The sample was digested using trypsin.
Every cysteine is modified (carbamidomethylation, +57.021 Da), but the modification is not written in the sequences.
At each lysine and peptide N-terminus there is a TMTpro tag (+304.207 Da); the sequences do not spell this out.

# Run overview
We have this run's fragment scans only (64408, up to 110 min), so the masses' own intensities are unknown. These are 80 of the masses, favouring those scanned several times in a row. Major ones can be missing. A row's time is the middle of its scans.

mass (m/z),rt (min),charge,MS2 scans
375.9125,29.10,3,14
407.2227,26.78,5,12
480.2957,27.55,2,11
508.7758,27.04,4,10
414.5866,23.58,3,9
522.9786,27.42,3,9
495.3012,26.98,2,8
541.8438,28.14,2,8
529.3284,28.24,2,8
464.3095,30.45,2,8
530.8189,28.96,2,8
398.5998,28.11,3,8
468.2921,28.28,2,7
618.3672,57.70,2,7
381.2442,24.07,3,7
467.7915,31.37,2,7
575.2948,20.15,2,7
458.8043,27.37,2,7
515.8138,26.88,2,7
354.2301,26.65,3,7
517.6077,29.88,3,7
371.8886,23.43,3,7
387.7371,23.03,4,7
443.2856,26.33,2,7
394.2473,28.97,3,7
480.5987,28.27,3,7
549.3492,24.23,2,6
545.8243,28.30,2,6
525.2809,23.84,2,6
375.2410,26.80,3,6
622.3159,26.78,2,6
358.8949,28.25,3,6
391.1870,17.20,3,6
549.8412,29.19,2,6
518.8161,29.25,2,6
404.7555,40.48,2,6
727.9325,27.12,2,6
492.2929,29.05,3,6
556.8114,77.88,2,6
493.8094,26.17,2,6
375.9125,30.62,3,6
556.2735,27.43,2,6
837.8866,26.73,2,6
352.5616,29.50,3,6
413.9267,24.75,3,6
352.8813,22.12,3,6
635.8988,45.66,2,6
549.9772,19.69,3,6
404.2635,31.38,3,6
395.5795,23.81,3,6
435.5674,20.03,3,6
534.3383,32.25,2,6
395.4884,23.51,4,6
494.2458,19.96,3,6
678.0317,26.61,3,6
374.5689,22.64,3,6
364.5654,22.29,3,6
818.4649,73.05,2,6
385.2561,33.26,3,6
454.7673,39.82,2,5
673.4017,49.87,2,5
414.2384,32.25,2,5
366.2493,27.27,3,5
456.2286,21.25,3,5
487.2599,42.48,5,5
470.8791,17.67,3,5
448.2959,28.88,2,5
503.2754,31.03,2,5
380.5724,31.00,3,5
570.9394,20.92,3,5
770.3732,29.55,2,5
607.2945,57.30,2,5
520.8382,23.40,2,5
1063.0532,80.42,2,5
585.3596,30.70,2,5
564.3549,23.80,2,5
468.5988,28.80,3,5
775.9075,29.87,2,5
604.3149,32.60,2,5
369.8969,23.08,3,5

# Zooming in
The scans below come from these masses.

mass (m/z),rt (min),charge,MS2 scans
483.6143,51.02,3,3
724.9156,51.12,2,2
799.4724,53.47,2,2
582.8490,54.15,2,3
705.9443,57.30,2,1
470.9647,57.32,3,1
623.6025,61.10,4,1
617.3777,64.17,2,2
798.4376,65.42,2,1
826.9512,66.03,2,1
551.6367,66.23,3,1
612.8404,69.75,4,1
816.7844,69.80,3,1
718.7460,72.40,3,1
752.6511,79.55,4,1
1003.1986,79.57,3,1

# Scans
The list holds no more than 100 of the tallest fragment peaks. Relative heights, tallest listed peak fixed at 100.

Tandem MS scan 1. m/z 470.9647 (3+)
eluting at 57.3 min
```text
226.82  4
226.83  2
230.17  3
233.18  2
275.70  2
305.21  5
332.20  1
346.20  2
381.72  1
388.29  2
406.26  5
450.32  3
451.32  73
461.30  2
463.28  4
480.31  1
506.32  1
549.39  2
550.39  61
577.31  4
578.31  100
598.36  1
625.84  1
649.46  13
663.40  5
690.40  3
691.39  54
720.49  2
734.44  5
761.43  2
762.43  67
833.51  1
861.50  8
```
Assignment: TGDIAVVK
Est. probability: 99%
Peak annotations: y(1) (451.32); y(2) (550.39); y(2)(2+) (275.70); y(3) (649.46); y(4) (720.49); b(1) (406.26); b(2) (463.28); b(3) (578.31); b(4) (691.39); b(5) (762.43); b(6) (861.50); a(4) (663.40); a(5) (734.44); a(6) (833.51); intact tag (305.21)

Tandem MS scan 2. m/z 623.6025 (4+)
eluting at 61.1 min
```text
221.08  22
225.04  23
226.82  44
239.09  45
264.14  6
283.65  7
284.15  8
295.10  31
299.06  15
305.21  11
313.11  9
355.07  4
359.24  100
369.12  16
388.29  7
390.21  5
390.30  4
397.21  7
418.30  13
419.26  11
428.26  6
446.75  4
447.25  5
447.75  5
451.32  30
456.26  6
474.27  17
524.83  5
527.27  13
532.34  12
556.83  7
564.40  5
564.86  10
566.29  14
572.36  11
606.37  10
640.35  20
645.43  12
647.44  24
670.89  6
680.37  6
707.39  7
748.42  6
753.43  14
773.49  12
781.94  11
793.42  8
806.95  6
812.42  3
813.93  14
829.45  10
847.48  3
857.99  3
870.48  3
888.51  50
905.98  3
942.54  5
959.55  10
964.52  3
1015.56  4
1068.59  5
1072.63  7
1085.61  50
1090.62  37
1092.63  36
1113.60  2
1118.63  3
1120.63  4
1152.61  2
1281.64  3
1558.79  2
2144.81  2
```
Assignment: LM[+15.9949]DKVENGNIILHTNR
Est. probability: 90%
Peak annotations: y(3) (390.21); y(4) (527.27); y(4)(2+) (264.14); y(5) (640.35); y(6) (753.43); b(1) (418.30); b(4)(2+) (556.83); b(5)(2+) (606.37); b(6)(2+) (670.89); a(1) (390.30); intact tag (305.21)

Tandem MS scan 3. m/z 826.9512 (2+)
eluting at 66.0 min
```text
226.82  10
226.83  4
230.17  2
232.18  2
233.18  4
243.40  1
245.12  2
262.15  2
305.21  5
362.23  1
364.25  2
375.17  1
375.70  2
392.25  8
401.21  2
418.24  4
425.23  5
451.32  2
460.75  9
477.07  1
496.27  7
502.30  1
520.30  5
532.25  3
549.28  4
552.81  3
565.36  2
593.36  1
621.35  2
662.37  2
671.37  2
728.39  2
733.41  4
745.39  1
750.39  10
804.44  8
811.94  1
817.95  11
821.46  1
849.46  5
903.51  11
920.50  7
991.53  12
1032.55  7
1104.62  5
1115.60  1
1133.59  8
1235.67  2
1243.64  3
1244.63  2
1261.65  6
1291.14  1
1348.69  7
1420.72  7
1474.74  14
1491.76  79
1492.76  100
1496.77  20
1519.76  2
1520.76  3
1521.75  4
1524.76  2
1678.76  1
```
Assignment: SQTEVAAIMGVSR
Est. probability: 99%
Peak annotations: y(2) (262.15); y(4) (418.24); y(5) (549.28); y(6) (662.37); y(7) (733.41); y(8) (804.44); y(9) (903.51); y(10) (1032.55); y(11) (1133.59); y(12) (1261.65); b(1) (392.25); b(2) (520.30); b(3) (621.35); b(4) (750.39); b(5) (849.46); b(6) (920.50); b(7) (991.53); b(8) (1104.62); b(9) (1235.67); y(2)-NH3 (245.12); y(4)-NH3 (401.21); y(5)-NH3 (532.25); y(11)-H2O (1115.60); y(12)-H2O (1243.64); y(12)-NH3 (1244.63); b(2)-H2O (502.30); a(1) (364.25); a(3) (593.36); precursor-H2O(2+) (817.95); MGVS internal (375.17); intact tag (305.21)

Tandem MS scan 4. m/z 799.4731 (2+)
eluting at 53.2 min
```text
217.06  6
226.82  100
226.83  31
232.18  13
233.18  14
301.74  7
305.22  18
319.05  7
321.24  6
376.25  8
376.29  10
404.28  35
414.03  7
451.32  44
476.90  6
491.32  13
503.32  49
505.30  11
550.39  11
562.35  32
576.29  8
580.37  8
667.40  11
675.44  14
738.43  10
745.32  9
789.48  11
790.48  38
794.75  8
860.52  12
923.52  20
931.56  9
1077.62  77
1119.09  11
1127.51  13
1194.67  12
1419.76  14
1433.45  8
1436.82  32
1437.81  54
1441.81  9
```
Assignment: VSAINAASEK
Est. probability: 99%
Peak annotations: y(1) (451.32); y(2) (580.37); y(3) (667.40); y(4) (738.43); y(6) (923.52); y(9) (1194.67); b(1) (404.28); b(2) (491.32); b(3) (562.35); b(4) (675.44); b(5) (789.48); b(6) (860.52); b(7) (931.56); a(1) (376.29); precursor-H2O(2+) (790.48); intact tag (305.22)

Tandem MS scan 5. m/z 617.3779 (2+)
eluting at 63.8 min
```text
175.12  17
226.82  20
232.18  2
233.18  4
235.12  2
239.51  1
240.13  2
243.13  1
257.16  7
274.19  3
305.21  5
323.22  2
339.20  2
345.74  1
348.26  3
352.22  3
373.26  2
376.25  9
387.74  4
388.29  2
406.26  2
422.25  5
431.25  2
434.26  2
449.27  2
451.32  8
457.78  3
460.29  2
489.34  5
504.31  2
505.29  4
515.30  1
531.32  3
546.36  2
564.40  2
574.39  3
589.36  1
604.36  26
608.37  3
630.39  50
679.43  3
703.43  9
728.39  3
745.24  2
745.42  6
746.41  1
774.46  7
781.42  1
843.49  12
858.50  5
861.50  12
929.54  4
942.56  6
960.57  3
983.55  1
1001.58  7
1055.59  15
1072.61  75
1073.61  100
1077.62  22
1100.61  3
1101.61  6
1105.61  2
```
Assignment: AIDVASVVR
Est. probability: 99%
Peak annotations: y(1) (175.12); y(2) (274.19); y(3) (373.26); y(4) (460.29); y(5) (531.32); y(6) (630.39); y(7) (745.42); y(8) (858.50); b(1) (376.25); b(2) (489.34); b(3) (604.36); b(4) (703.43); b(5) (774.46); b(6) (861.50); b(7) (960.57); y(2)-NH3 (257.16); y(7)-NH3 (728.39); b(6)-H2O (843.49); b(7)-H2O (942.56); a(1) (348.26); precursor-H2O(2+) (608.37); intact tag (305.21)

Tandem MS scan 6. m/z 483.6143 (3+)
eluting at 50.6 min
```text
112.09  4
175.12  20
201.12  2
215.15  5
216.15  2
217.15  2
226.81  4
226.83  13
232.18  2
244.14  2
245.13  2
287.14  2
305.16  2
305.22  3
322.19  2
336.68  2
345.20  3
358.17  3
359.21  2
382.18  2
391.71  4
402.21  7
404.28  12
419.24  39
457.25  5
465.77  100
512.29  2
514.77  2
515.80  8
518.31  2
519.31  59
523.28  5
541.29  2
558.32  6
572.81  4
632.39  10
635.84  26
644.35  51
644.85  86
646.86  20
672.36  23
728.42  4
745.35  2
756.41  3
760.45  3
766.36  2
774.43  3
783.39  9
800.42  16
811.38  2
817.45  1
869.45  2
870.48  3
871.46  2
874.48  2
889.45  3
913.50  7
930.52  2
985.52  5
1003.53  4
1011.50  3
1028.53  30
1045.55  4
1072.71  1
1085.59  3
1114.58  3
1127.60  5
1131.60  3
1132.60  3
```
Assignment: VDLQNRPFR
Est. probability: 99%
Peak annotations: y(1) (175.12); y(2) (322.19); y(3) (419.24); y(5)(2+) (345.20); y(6) (817.45); y(7) (930.52); y(7)(2+) (465.77); y(8) (1045.55); y(8)(2+) (523.28); b(1) (404.28); b(2) (519.31); b(3) (632.39); b(4) (760.45); b(6)(2+) (515.80); y(2)-NH3 (305.16); y(3)-NH3 (402.21); y(4)-NH3 (558.32); y(5)-NH3 (672.36); y(5)-NH3(2+) (336.68); y(6)-NH3 (800.42); y(7)-NH3 (913.50); y(7)-NH3(2+) (457.25); y(8)-NH3 (1028.53); y(8)-NH3(2+) (514.77); PF internal (245.13); LQNR internal (512.29); imm R-NH3 (112.09); intact tag (305.22)

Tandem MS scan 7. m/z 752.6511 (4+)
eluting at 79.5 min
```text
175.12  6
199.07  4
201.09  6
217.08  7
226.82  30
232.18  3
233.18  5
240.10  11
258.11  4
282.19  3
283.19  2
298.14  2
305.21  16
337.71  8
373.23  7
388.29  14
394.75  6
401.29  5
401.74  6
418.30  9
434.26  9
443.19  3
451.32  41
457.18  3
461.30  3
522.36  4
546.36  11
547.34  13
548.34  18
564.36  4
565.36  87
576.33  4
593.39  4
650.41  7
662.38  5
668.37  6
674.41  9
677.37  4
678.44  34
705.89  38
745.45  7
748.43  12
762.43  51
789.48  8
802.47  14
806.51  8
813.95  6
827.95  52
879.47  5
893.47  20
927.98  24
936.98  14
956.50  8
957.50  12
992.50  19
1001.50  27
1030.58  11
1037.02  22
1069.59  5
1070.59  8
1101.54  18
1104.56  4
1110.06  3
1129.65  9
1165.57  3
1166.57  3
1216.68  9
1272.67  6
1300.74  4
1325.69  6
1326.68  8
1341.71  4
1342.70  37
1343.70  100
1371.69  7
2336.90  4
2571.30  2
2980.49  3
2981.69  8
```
Assignment: LQQAGIDVSHGLMMSEAEQLNK
Est. probability: 99%
Peak annotations: y(1) (451.32); y(2) (565.36); y(2)(2+) (283.19); y(3) (678.44); y(4) (806.51); b(1) (418.30); b(2) (546.36); b(3) (674.41); b(4) (745.45); b(5) (802.47); b(7) (1030.58); b(8) (1129.65); b(9) (1216.68); b(10)(2+) (677.37); b(11)(2+) (705.89); b(12)(2+) (762.43); b(13)(2+) (827.95); b(14)(2+) (893.47); b(15)(2+) (936.98); b(16)(2+) (1001.50); b(17)(2+) (1037.02); b(18)(2+) (1101.54); b(19)(2+) (1165.57); y(2)-NH3 (548.34); y(4)-NH3 (789.48); b(10)-H2O(2+) (668.37); b(15)-H2O(2+) (927.98); b(16)-H2O(2+) (992.50); SE-H2O internal (199.07); EA internal (201.09); SE internal (217.08); EQ-H2O internal (240.10); EQ internal (258.11); intact tag (305.21)

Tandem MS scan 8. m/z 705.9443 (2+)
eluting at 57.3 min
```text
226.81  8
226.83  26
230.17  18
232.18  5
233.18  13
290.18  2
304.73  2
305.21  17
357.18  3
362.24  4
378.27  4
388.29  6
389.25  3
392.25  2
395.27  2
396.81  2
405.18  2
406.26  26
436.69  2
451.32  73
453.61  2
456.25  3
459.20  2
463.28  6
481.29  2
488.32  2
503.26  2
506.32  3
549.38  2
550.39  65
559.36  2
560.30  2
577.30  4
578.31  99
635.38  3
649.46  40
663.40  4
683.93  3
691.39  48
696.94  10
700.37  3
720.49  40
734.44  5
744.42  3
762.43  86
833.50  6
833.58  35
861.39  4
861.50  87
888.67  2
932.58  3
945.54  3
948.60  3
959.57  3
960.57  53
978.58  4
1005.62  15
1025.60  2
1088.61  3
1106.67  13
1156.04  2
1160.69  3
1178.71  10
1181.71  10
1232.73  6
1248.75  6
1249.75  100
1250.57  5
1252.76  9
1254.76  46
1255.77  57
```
The same neutral mass as scan 1, in a different charge state and at about the same time. Shared peaks include that scan's b(3), b(4), b(5), b(6), y(1), y(2), y(3) and y(4).
Assignment: TGDIAVVK
Est. probability: 99%
Peak annotations: y(1) (451.32); y(2) (550.39); y(3) (649.46); y(4) (720.49); y(5) (833.58); y(6) (948.60); y(7) (1005.62); b(1) (406.26); b(2) (463.28); b(3) (578.31); b(4) (691.39); b(5) (762.43); b(6) (861.50); b(7) (960.57); b(3)-H2O (560.30); b(5)-H2O (744.42); a(1) (378.27); a(4) (663.40); a(5) (734.44); a(6) (833.50); a(7) (932.58); precursor-H2O(2+) (696.94); GDIA internal (357.18); intact tag (305.21)

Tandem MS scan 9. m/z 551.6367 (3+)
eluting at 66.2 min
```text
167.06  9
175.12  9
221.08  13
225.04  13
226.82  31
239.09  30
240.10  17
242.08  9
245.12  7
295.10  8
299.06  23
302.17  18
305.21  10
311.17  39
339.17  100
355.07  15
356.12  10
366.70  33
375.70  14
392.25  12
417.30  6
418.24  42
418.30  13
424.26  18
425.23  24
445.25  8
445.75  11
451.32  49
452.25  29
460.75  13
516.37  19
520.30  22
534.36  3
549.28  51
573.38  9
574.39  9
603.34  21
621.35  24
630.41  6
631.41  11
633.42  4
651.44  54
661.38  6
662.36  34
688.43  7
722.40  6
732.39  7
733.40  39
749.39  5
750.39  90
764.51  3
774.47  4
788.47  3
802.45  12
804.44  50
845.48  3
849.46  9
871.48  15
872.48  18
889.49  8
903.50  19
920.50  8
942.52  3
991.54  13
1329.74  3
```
Same neutral mass as scan 3, in a different charge state and at about the same time. Recurring here: that scan's b(6), b(7), y(4), y(5), y(6), y(7), y(8) and y(9).
Assignment: SQTEVAAIMGVSR
Est. probability: 99%
Peak annotations: y(1) (175.12); y(4) (418.24); y(5) (549.28); y(6) (662.36); y(7) (733.40); y(8) (804.44); y(9) (903.50); b(1) (392.25); b(2) (520.30); b(3) (621.35); b(4) (750.39); b(5) (849.46); b(6) (920.50); b(7) (991.54); y(2)-NH3 (245.12); b(3)-H2O (603.34); b(4)-H2O (732.39); a(4) (722.40); intact tag (305.21)

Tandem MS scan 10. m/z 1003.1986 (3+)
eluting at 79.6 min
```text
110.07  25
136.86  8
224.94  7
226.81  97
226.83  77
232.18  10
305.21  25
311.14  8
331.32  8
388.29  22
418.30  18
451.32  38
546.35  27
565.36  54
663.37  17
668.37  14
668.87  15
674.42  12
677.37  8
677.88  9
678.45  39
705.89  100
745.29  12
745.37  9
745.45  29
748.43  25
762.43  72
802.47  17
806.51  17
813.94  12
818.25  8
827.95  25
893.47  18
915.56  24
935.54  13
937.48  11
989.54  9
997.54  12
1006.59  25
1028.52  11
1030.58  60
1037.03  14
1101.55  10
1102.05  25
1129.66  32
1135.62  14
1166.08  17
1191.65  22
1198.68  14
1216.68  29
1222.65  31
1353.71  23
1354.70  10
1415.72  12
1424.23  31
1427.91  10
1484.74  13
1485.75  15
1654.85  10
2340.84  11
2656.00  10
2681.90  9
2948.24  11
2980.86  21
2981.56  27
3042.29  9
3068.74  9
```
Same neutral mass as scan 7, at another charge and at about the same time. Recurring here: that scan's b(13)(2+), b(14)(2+), b(17)(2+), b(18)(2+), y(1), y(2), y(3) and y(4).
Assignment: LQQAGIDVSHGLMMSEAEQLNK
Est. probability: 99%
Peak annotations: y(1) (451.32); y(2) (565.36); y(3) (678.45); y(4) (806.51); y(5) (935.54); y(6) (1006.59); y(7) (1135.62); y(8) (1222.65); y(9) (1353.71); y(10) (1484.74); y(12) (1654.85); b(1) (418.30); b(2) (546.35); b(3) (674.42); b(4) (745.45); b(5) (802.47); b(6) (915.56); b(7) (1030.58); b(8) (1129.66); b(9) (1216.68); b(10)(2+) (677.37); b(11)(2+) (705.89); b(12)(2+) (762.43); b(13)(2+) (827.95); b(14)(2+) (893.47); b(17)(2+) (1037.03); b(18)(2+) (1101.55); b(9)-H2O (1198.68); b(10)-H2O(2+) (668.37); b(10)-NH3(2+) (668.87); b(17)-NH3(2+) (1028.52); imm H (110.07); intact tag (305.21); b(10)(2+) isotope (677.88); b(18)(2+) isotope (1102.05); y(10) isotope (1485.75)

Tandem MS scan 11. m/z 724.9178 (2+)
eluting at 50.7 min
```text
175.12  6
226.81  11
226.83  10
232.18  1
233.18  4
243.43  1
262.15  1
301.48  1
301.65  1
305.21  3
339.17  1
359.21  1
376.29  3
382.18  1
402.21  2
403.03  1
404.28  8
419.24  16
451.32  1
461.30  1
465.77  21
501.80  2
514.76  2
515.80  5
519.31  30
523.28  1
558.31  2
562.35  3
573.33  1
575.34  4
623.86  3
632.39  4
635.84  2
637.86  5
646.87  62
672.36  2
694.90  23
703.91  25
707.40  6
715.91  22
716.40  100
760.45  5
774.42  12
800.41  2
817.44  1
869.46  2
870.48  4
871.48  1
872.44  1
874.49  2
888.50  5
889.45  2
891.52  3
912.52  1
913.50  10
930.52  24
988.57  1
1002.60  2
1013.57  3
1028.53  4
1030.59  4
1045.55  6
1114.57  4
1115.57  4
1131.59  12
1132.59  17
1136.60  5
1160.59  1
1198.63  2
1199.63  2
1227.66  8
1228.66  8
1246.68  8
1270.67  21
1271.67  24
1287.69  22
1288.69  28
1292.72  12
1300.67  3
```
The same neutral mass as scan 6, at another charge and at about the same time. The peaks in common include that scan's b(6)(2+), y(1), y(3), y(6), y(7), y(7)(2+), y(8) and y(8)(2+).
Assignment: VDLQNRPFR
Est. probability: 99%
Peak annotations: y(1) (175.12); y(3) (419.24); y(4) (575.34); y(6) (817.44); y(7) (930.52); y(7)(2+) (465.77); y(8) (1045.55); y(8)(2+) (523.28); b(1) (404.28); b(2) (519.31); b(3) (632.39); b(4) (760.45); b(5) (874.49); b(6) (1030.59); b(6)(2+) (515.80); b(8)(2+) (637.86); y(3)-NH3 (402.21); y(4)-NH3 (558.31); y(5)-NH3 (672.36); y(6)-NH3 (800.41); y(7)-NH3 (913.50); y(8)-NH3 (1028.53); y(8)-NH3(2+) (514.76); b(6)-NH3 (1013.57); a(1) (376.29); a(6) (1002.60); precursor-H2O(2+) (715.91); precursor-NH3(2+) (716.40); intact tag (305.21)

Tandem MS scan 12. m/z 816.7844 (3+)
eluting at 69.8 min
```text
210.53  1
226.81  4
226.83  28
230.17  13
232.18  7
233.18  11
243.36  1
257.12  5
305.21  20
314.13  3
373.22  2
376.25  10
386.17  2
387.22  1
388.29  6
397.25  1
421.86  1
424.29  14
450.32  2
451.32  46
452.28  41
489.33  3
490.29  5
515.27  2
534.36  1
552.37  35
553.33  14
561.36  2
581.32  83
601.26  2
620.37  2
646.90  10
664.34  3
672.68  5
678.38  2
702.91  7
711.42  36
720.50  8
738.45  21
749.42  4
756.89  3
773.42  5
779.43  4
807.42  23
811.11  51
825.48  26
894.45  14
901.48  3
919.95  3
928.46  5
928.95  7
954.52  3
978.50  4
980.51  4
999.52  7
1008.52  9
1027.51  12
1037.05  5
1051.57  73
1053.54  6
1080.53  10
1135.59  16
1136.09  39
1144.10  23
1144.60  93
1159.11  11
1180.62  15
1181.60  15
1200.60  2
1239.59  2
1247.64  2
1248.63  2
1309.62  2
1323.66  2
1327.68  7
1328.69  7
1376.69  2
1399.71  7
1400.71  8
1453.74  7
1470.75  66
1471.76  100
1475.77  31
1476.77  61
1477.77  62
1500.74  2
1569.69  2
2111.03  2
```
Assignment: ALMEYDESLRSELRK
Est. probability: 99%
Peak annotations: y(1) (451.32); y(3) (720.50); y(8)(2+) (646.90); y(9)(2+) (711.42); y(13)(2+) (980.51); y(14)(2+) (1037.05); b(1) (376.25); b(2) (489.33); b(3) (620.37); b(4) (749.42); b(6) (1027.51); b(10)(2+) (756.89); b(14)(2+) (999.52); y(9)-NH3(2+) (702.91); precursor-NH3(3+) (811.11); intact tag (305.21)
Probably co-isolated: FEPESWTK/2 at m/z 816.45, with y(2) (552.37); b(2) (581.32); b(3) (678.38); y(3) (738.45); b(4) (807.42); y(4) (825.48); b(5) (894.45); y(5) (954.52); y(6) (1051.57); b(6) (1080.53); y(7) (1180.62)

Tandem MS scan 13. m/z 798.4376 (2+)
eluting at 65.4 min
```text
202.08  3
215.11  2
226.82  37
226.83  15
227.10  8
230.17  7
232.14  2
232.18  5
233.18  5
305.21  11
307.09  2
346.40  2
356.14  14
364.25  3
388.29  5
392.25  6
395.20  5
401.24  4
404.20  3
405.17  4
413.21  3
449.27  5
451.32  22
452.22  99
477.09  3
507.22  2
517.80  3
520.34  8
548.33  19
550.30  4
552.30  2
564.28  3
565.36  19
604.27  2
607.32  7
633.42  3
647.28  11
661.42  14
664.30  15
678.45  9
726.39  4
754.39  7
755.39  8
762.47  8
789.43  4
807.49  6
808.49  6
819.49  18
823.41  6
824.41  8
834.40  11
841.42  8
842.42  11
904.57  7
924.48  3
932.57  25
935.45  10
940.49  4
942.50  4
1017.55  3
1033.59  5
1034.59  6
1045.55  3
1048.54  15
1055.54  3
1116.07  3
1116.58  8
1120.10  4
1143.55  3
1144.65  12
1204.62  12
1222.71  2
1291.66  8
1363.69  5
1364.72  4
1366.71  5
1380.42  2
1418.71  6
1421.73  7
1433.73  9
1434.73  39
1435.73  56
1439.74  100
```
Assignment: SGVLTGLPDGYGR
Est. probability: 99%
Peak annotations: y(2) (232.14); y(3) (395.20); y(4) (452.22); y(6) (664.30); y(8) (834.40); y(9) (935.45); y(10) (1048.54); y(12) (1204.62); b(1) (392.25); b(2) (449.27); b(3) (548.33); b(4) (661.42); b(5) (762.47); b(6) (819.49); b(7) (932.57); b(9) (1144.65); b(11) (1364.72); y(2)-NH3 (215.11); y(6)-NH3 (647.28); a(1) (364.25); a(3) (520.34); a(7) (904.57); precursor-H2O(2+) (789.43); intact tag (305.21)
Probably co-isolated: MNGFSVNSTNPEEINK/3 at m/z 797.08, with y(1) (451.32); b(2) (550.30); y(2) (565.36); b(3) (607.32); y(3) (678.45); b(4) (754.39); y(4) (807.49); b(5) (841.42); b(6) (940.49); y(6) (1033.59)

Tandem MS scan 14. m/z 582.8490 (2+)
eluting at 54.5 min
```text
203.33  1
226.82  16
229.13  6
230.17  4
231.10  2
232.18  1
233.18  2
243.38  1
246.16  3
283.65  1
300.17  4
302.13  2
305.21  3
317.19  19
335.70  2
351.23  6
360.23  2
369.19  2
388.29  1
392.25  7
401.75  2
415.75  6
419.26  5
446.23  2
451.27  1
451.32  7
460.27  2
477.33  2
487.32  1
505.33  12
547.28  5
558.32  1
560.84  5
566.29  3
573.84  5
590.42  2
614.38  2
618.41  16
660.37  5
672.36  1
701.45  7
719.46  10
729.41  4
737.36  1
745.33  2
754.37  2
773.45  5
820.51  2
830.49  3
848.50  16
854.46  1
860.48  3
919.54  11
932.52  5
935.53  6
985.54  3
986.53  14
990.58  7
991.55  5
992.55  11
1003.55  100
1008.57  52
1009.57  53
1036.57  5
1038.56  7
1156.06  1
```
Assignment: SLLTEAAR
Est. probability: 99%
Peak annotations: y(2) (246.16); y(3) (317.19); y(4) (446.23); y(5) (547.28); y(6) (660.37); y(7) (773.45); b(1) (392.25); b(2) (505.33); b(3) (618.41); b(4) (719.46); b(5) (848.50); b(6) (919.54); b(7) (990.58); y(2)-NH3 (229.13); y(3)-NH3 (300.17); b(2)-H2O (487.32); b(4)-H2O (701.45); b(5)-H2O (830.49); a(2) (477.33); a(3) (590.42); a(5) (820.51); precursor-H2O(2+) (573.84); TEA internal (302.13); intact tag (305.21)

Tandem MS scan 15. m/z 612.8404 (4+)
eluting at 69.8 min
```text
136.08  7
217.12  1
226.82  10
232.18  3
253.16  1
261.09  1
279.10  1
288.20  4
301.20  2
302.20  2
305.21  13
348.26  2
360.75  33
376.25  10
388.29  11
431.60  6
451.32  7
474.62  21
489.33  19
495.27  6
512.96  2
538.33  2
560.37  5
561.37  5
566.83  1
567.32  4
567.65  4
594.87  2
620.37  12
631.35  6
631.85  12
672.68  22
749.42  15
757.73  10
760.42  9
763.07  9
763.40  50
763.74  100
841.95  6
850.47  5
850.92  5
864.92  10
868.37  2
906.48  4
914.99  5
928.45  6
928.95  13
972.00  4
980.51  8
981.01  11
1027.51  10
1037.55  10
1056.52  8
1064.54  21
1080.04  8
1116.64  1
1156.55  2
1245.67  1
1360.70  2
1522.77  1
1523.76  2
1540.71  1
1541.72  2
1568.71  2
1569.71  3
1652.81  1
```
Same neutral mass as scan 12, at another charge and at about the same time. Recurring here: scan 12's b(1), b(2), b(3), b(4), b(6), y(1) and y(13)(2+).
Assignment: ALMEYDESLRSELRK
Est. probability: 99%
Peak annotations: y(1) (451.32); y(3)(2+) (360.75); y(8)(3+) (431.60); y(9)(3+) (474.62); y(10)(3+) (512.96); y(11)(2+) (850.47); y(12)(2+) (914.99); y(13)(2+) (980.51); b(1) (376.25); b(2) (489.33); b(3) (620.37); b(4) (749.42); b(6) (1027.51); b(7) (1156.55); b(12)(2+) (864.92); y(6)-NH3(2+) (538.33); y(7)-NH3(2+) (594.87); y(10)-NH3(2+) (760.42); y(11)-NH3(2+) (841.95); y(12)-NH3(2+) (906.48); y(13)-NH3(2+) (972.00); a(1) (348.26); imm Y (136.08); intact tag (305.21); y(13)(2+) isotope (981.01)

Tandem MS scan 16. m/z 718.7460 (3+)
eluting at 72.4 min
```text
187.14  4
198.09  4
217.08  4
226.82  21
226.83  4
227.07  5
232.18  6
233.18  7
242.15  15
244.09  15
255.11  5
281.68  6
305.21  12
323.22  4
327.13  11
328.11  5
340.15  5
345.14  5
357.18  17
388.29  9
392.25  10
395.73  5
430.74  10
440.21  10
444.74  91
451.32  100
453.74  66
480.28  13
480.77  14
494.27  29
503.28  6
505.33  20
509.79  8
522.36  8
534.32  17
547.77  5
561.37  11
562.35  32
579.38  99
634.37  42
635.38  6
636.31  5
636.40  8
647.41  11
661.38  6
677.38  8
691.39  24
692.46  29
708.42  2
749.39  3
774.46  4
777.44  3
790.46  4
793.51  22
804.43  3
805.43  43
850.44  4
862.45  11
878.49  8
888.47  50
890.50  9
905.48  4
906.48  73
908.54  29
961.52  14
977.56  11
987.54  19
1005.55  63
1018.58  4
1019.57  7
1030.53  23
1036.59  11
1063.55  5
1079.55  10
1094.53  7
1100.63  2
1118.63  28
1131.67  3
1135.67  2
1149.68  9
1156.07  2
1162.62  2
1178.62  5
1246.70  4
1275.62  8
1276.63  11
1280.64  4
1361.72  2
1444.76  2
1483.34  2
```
Assignment: SLEGNTVLQDTLQK
Est. probability: 99%
Peak annotations: y(1) (451.32); y(2) (579.38); y(3) (692.46); y(4) (793.51); y(5) (908.54); y(6) (1036.59); y(7) (1149.68); b(1) (392.25); b(2) (505.33); b(3) (634.37); b(4) (691.39); b(5) (805.43); b(6) (906.48); b(7) (1005.55); b(8) (1118.63); b(9) (1246.70); b(10) (1361.72); y(2)-H2O (561.37); y(2)-NH3 (562.35); y(2)-NH3(2+) (281.68); y(6)-H2O (1018.58); y(6)-NH3 (1019.57); y(6)-H2O(2+) (509.79); y(7)-H2O (1131.67); b(6)-H2O (888.47); b(7)-H2O (987.54); b(8)-H2O (1100.63); b(11)-H2O (1444.76); a(5) (777.44); a(6) (878.49); a(7) (977.56); DT internal (217.08); LQ internal (242.15); QD internal (244.09); QDT-H2O internal (327.13); QDT internal (345.14); LQD internal (357.18); intact tag (305.21)
Probably co-isolated: TQLQDAVPM[+15.9949]TLGQEFR/3 at m/z 718.71, with b(2) (534.32); y(5) (636.31); b(3) (647.41); y(6) (749.39); y(7) (850.44); b(6) (961.52); y(9) (1094.53)

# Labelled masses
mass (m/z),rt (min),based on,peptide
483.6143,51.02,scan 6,VDLQNRPFR
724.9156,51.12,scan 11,VDLQNRPFR
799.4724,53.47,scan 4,VSAINAASEK
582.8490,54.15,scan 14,SLLTEAAR
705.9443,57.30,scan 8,TGDIAVVK
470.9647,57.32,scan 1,TGDIAVVK
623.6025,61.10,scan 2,LM[+15.9949]DKVENGNIILHTNR
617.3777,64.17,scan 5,AIDVASVVR
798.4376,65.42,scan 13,SGVLTGLPDGYGR
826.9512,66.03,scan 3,SQTEVAAIMGVSR
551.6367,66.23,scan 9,SQTEVAAIMGVSR
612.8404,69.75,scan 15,ALMEYDESLRSELRK
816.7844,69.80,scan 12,ALMEYDESLRSELRK
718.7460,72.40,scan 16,SLEGNTVLQDTLQK
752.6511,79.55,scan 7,LQQAGIDVSHGLMMSEAEQLNK
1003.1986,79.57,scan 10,LQQAGIDVSHGLMMSEAEQLNK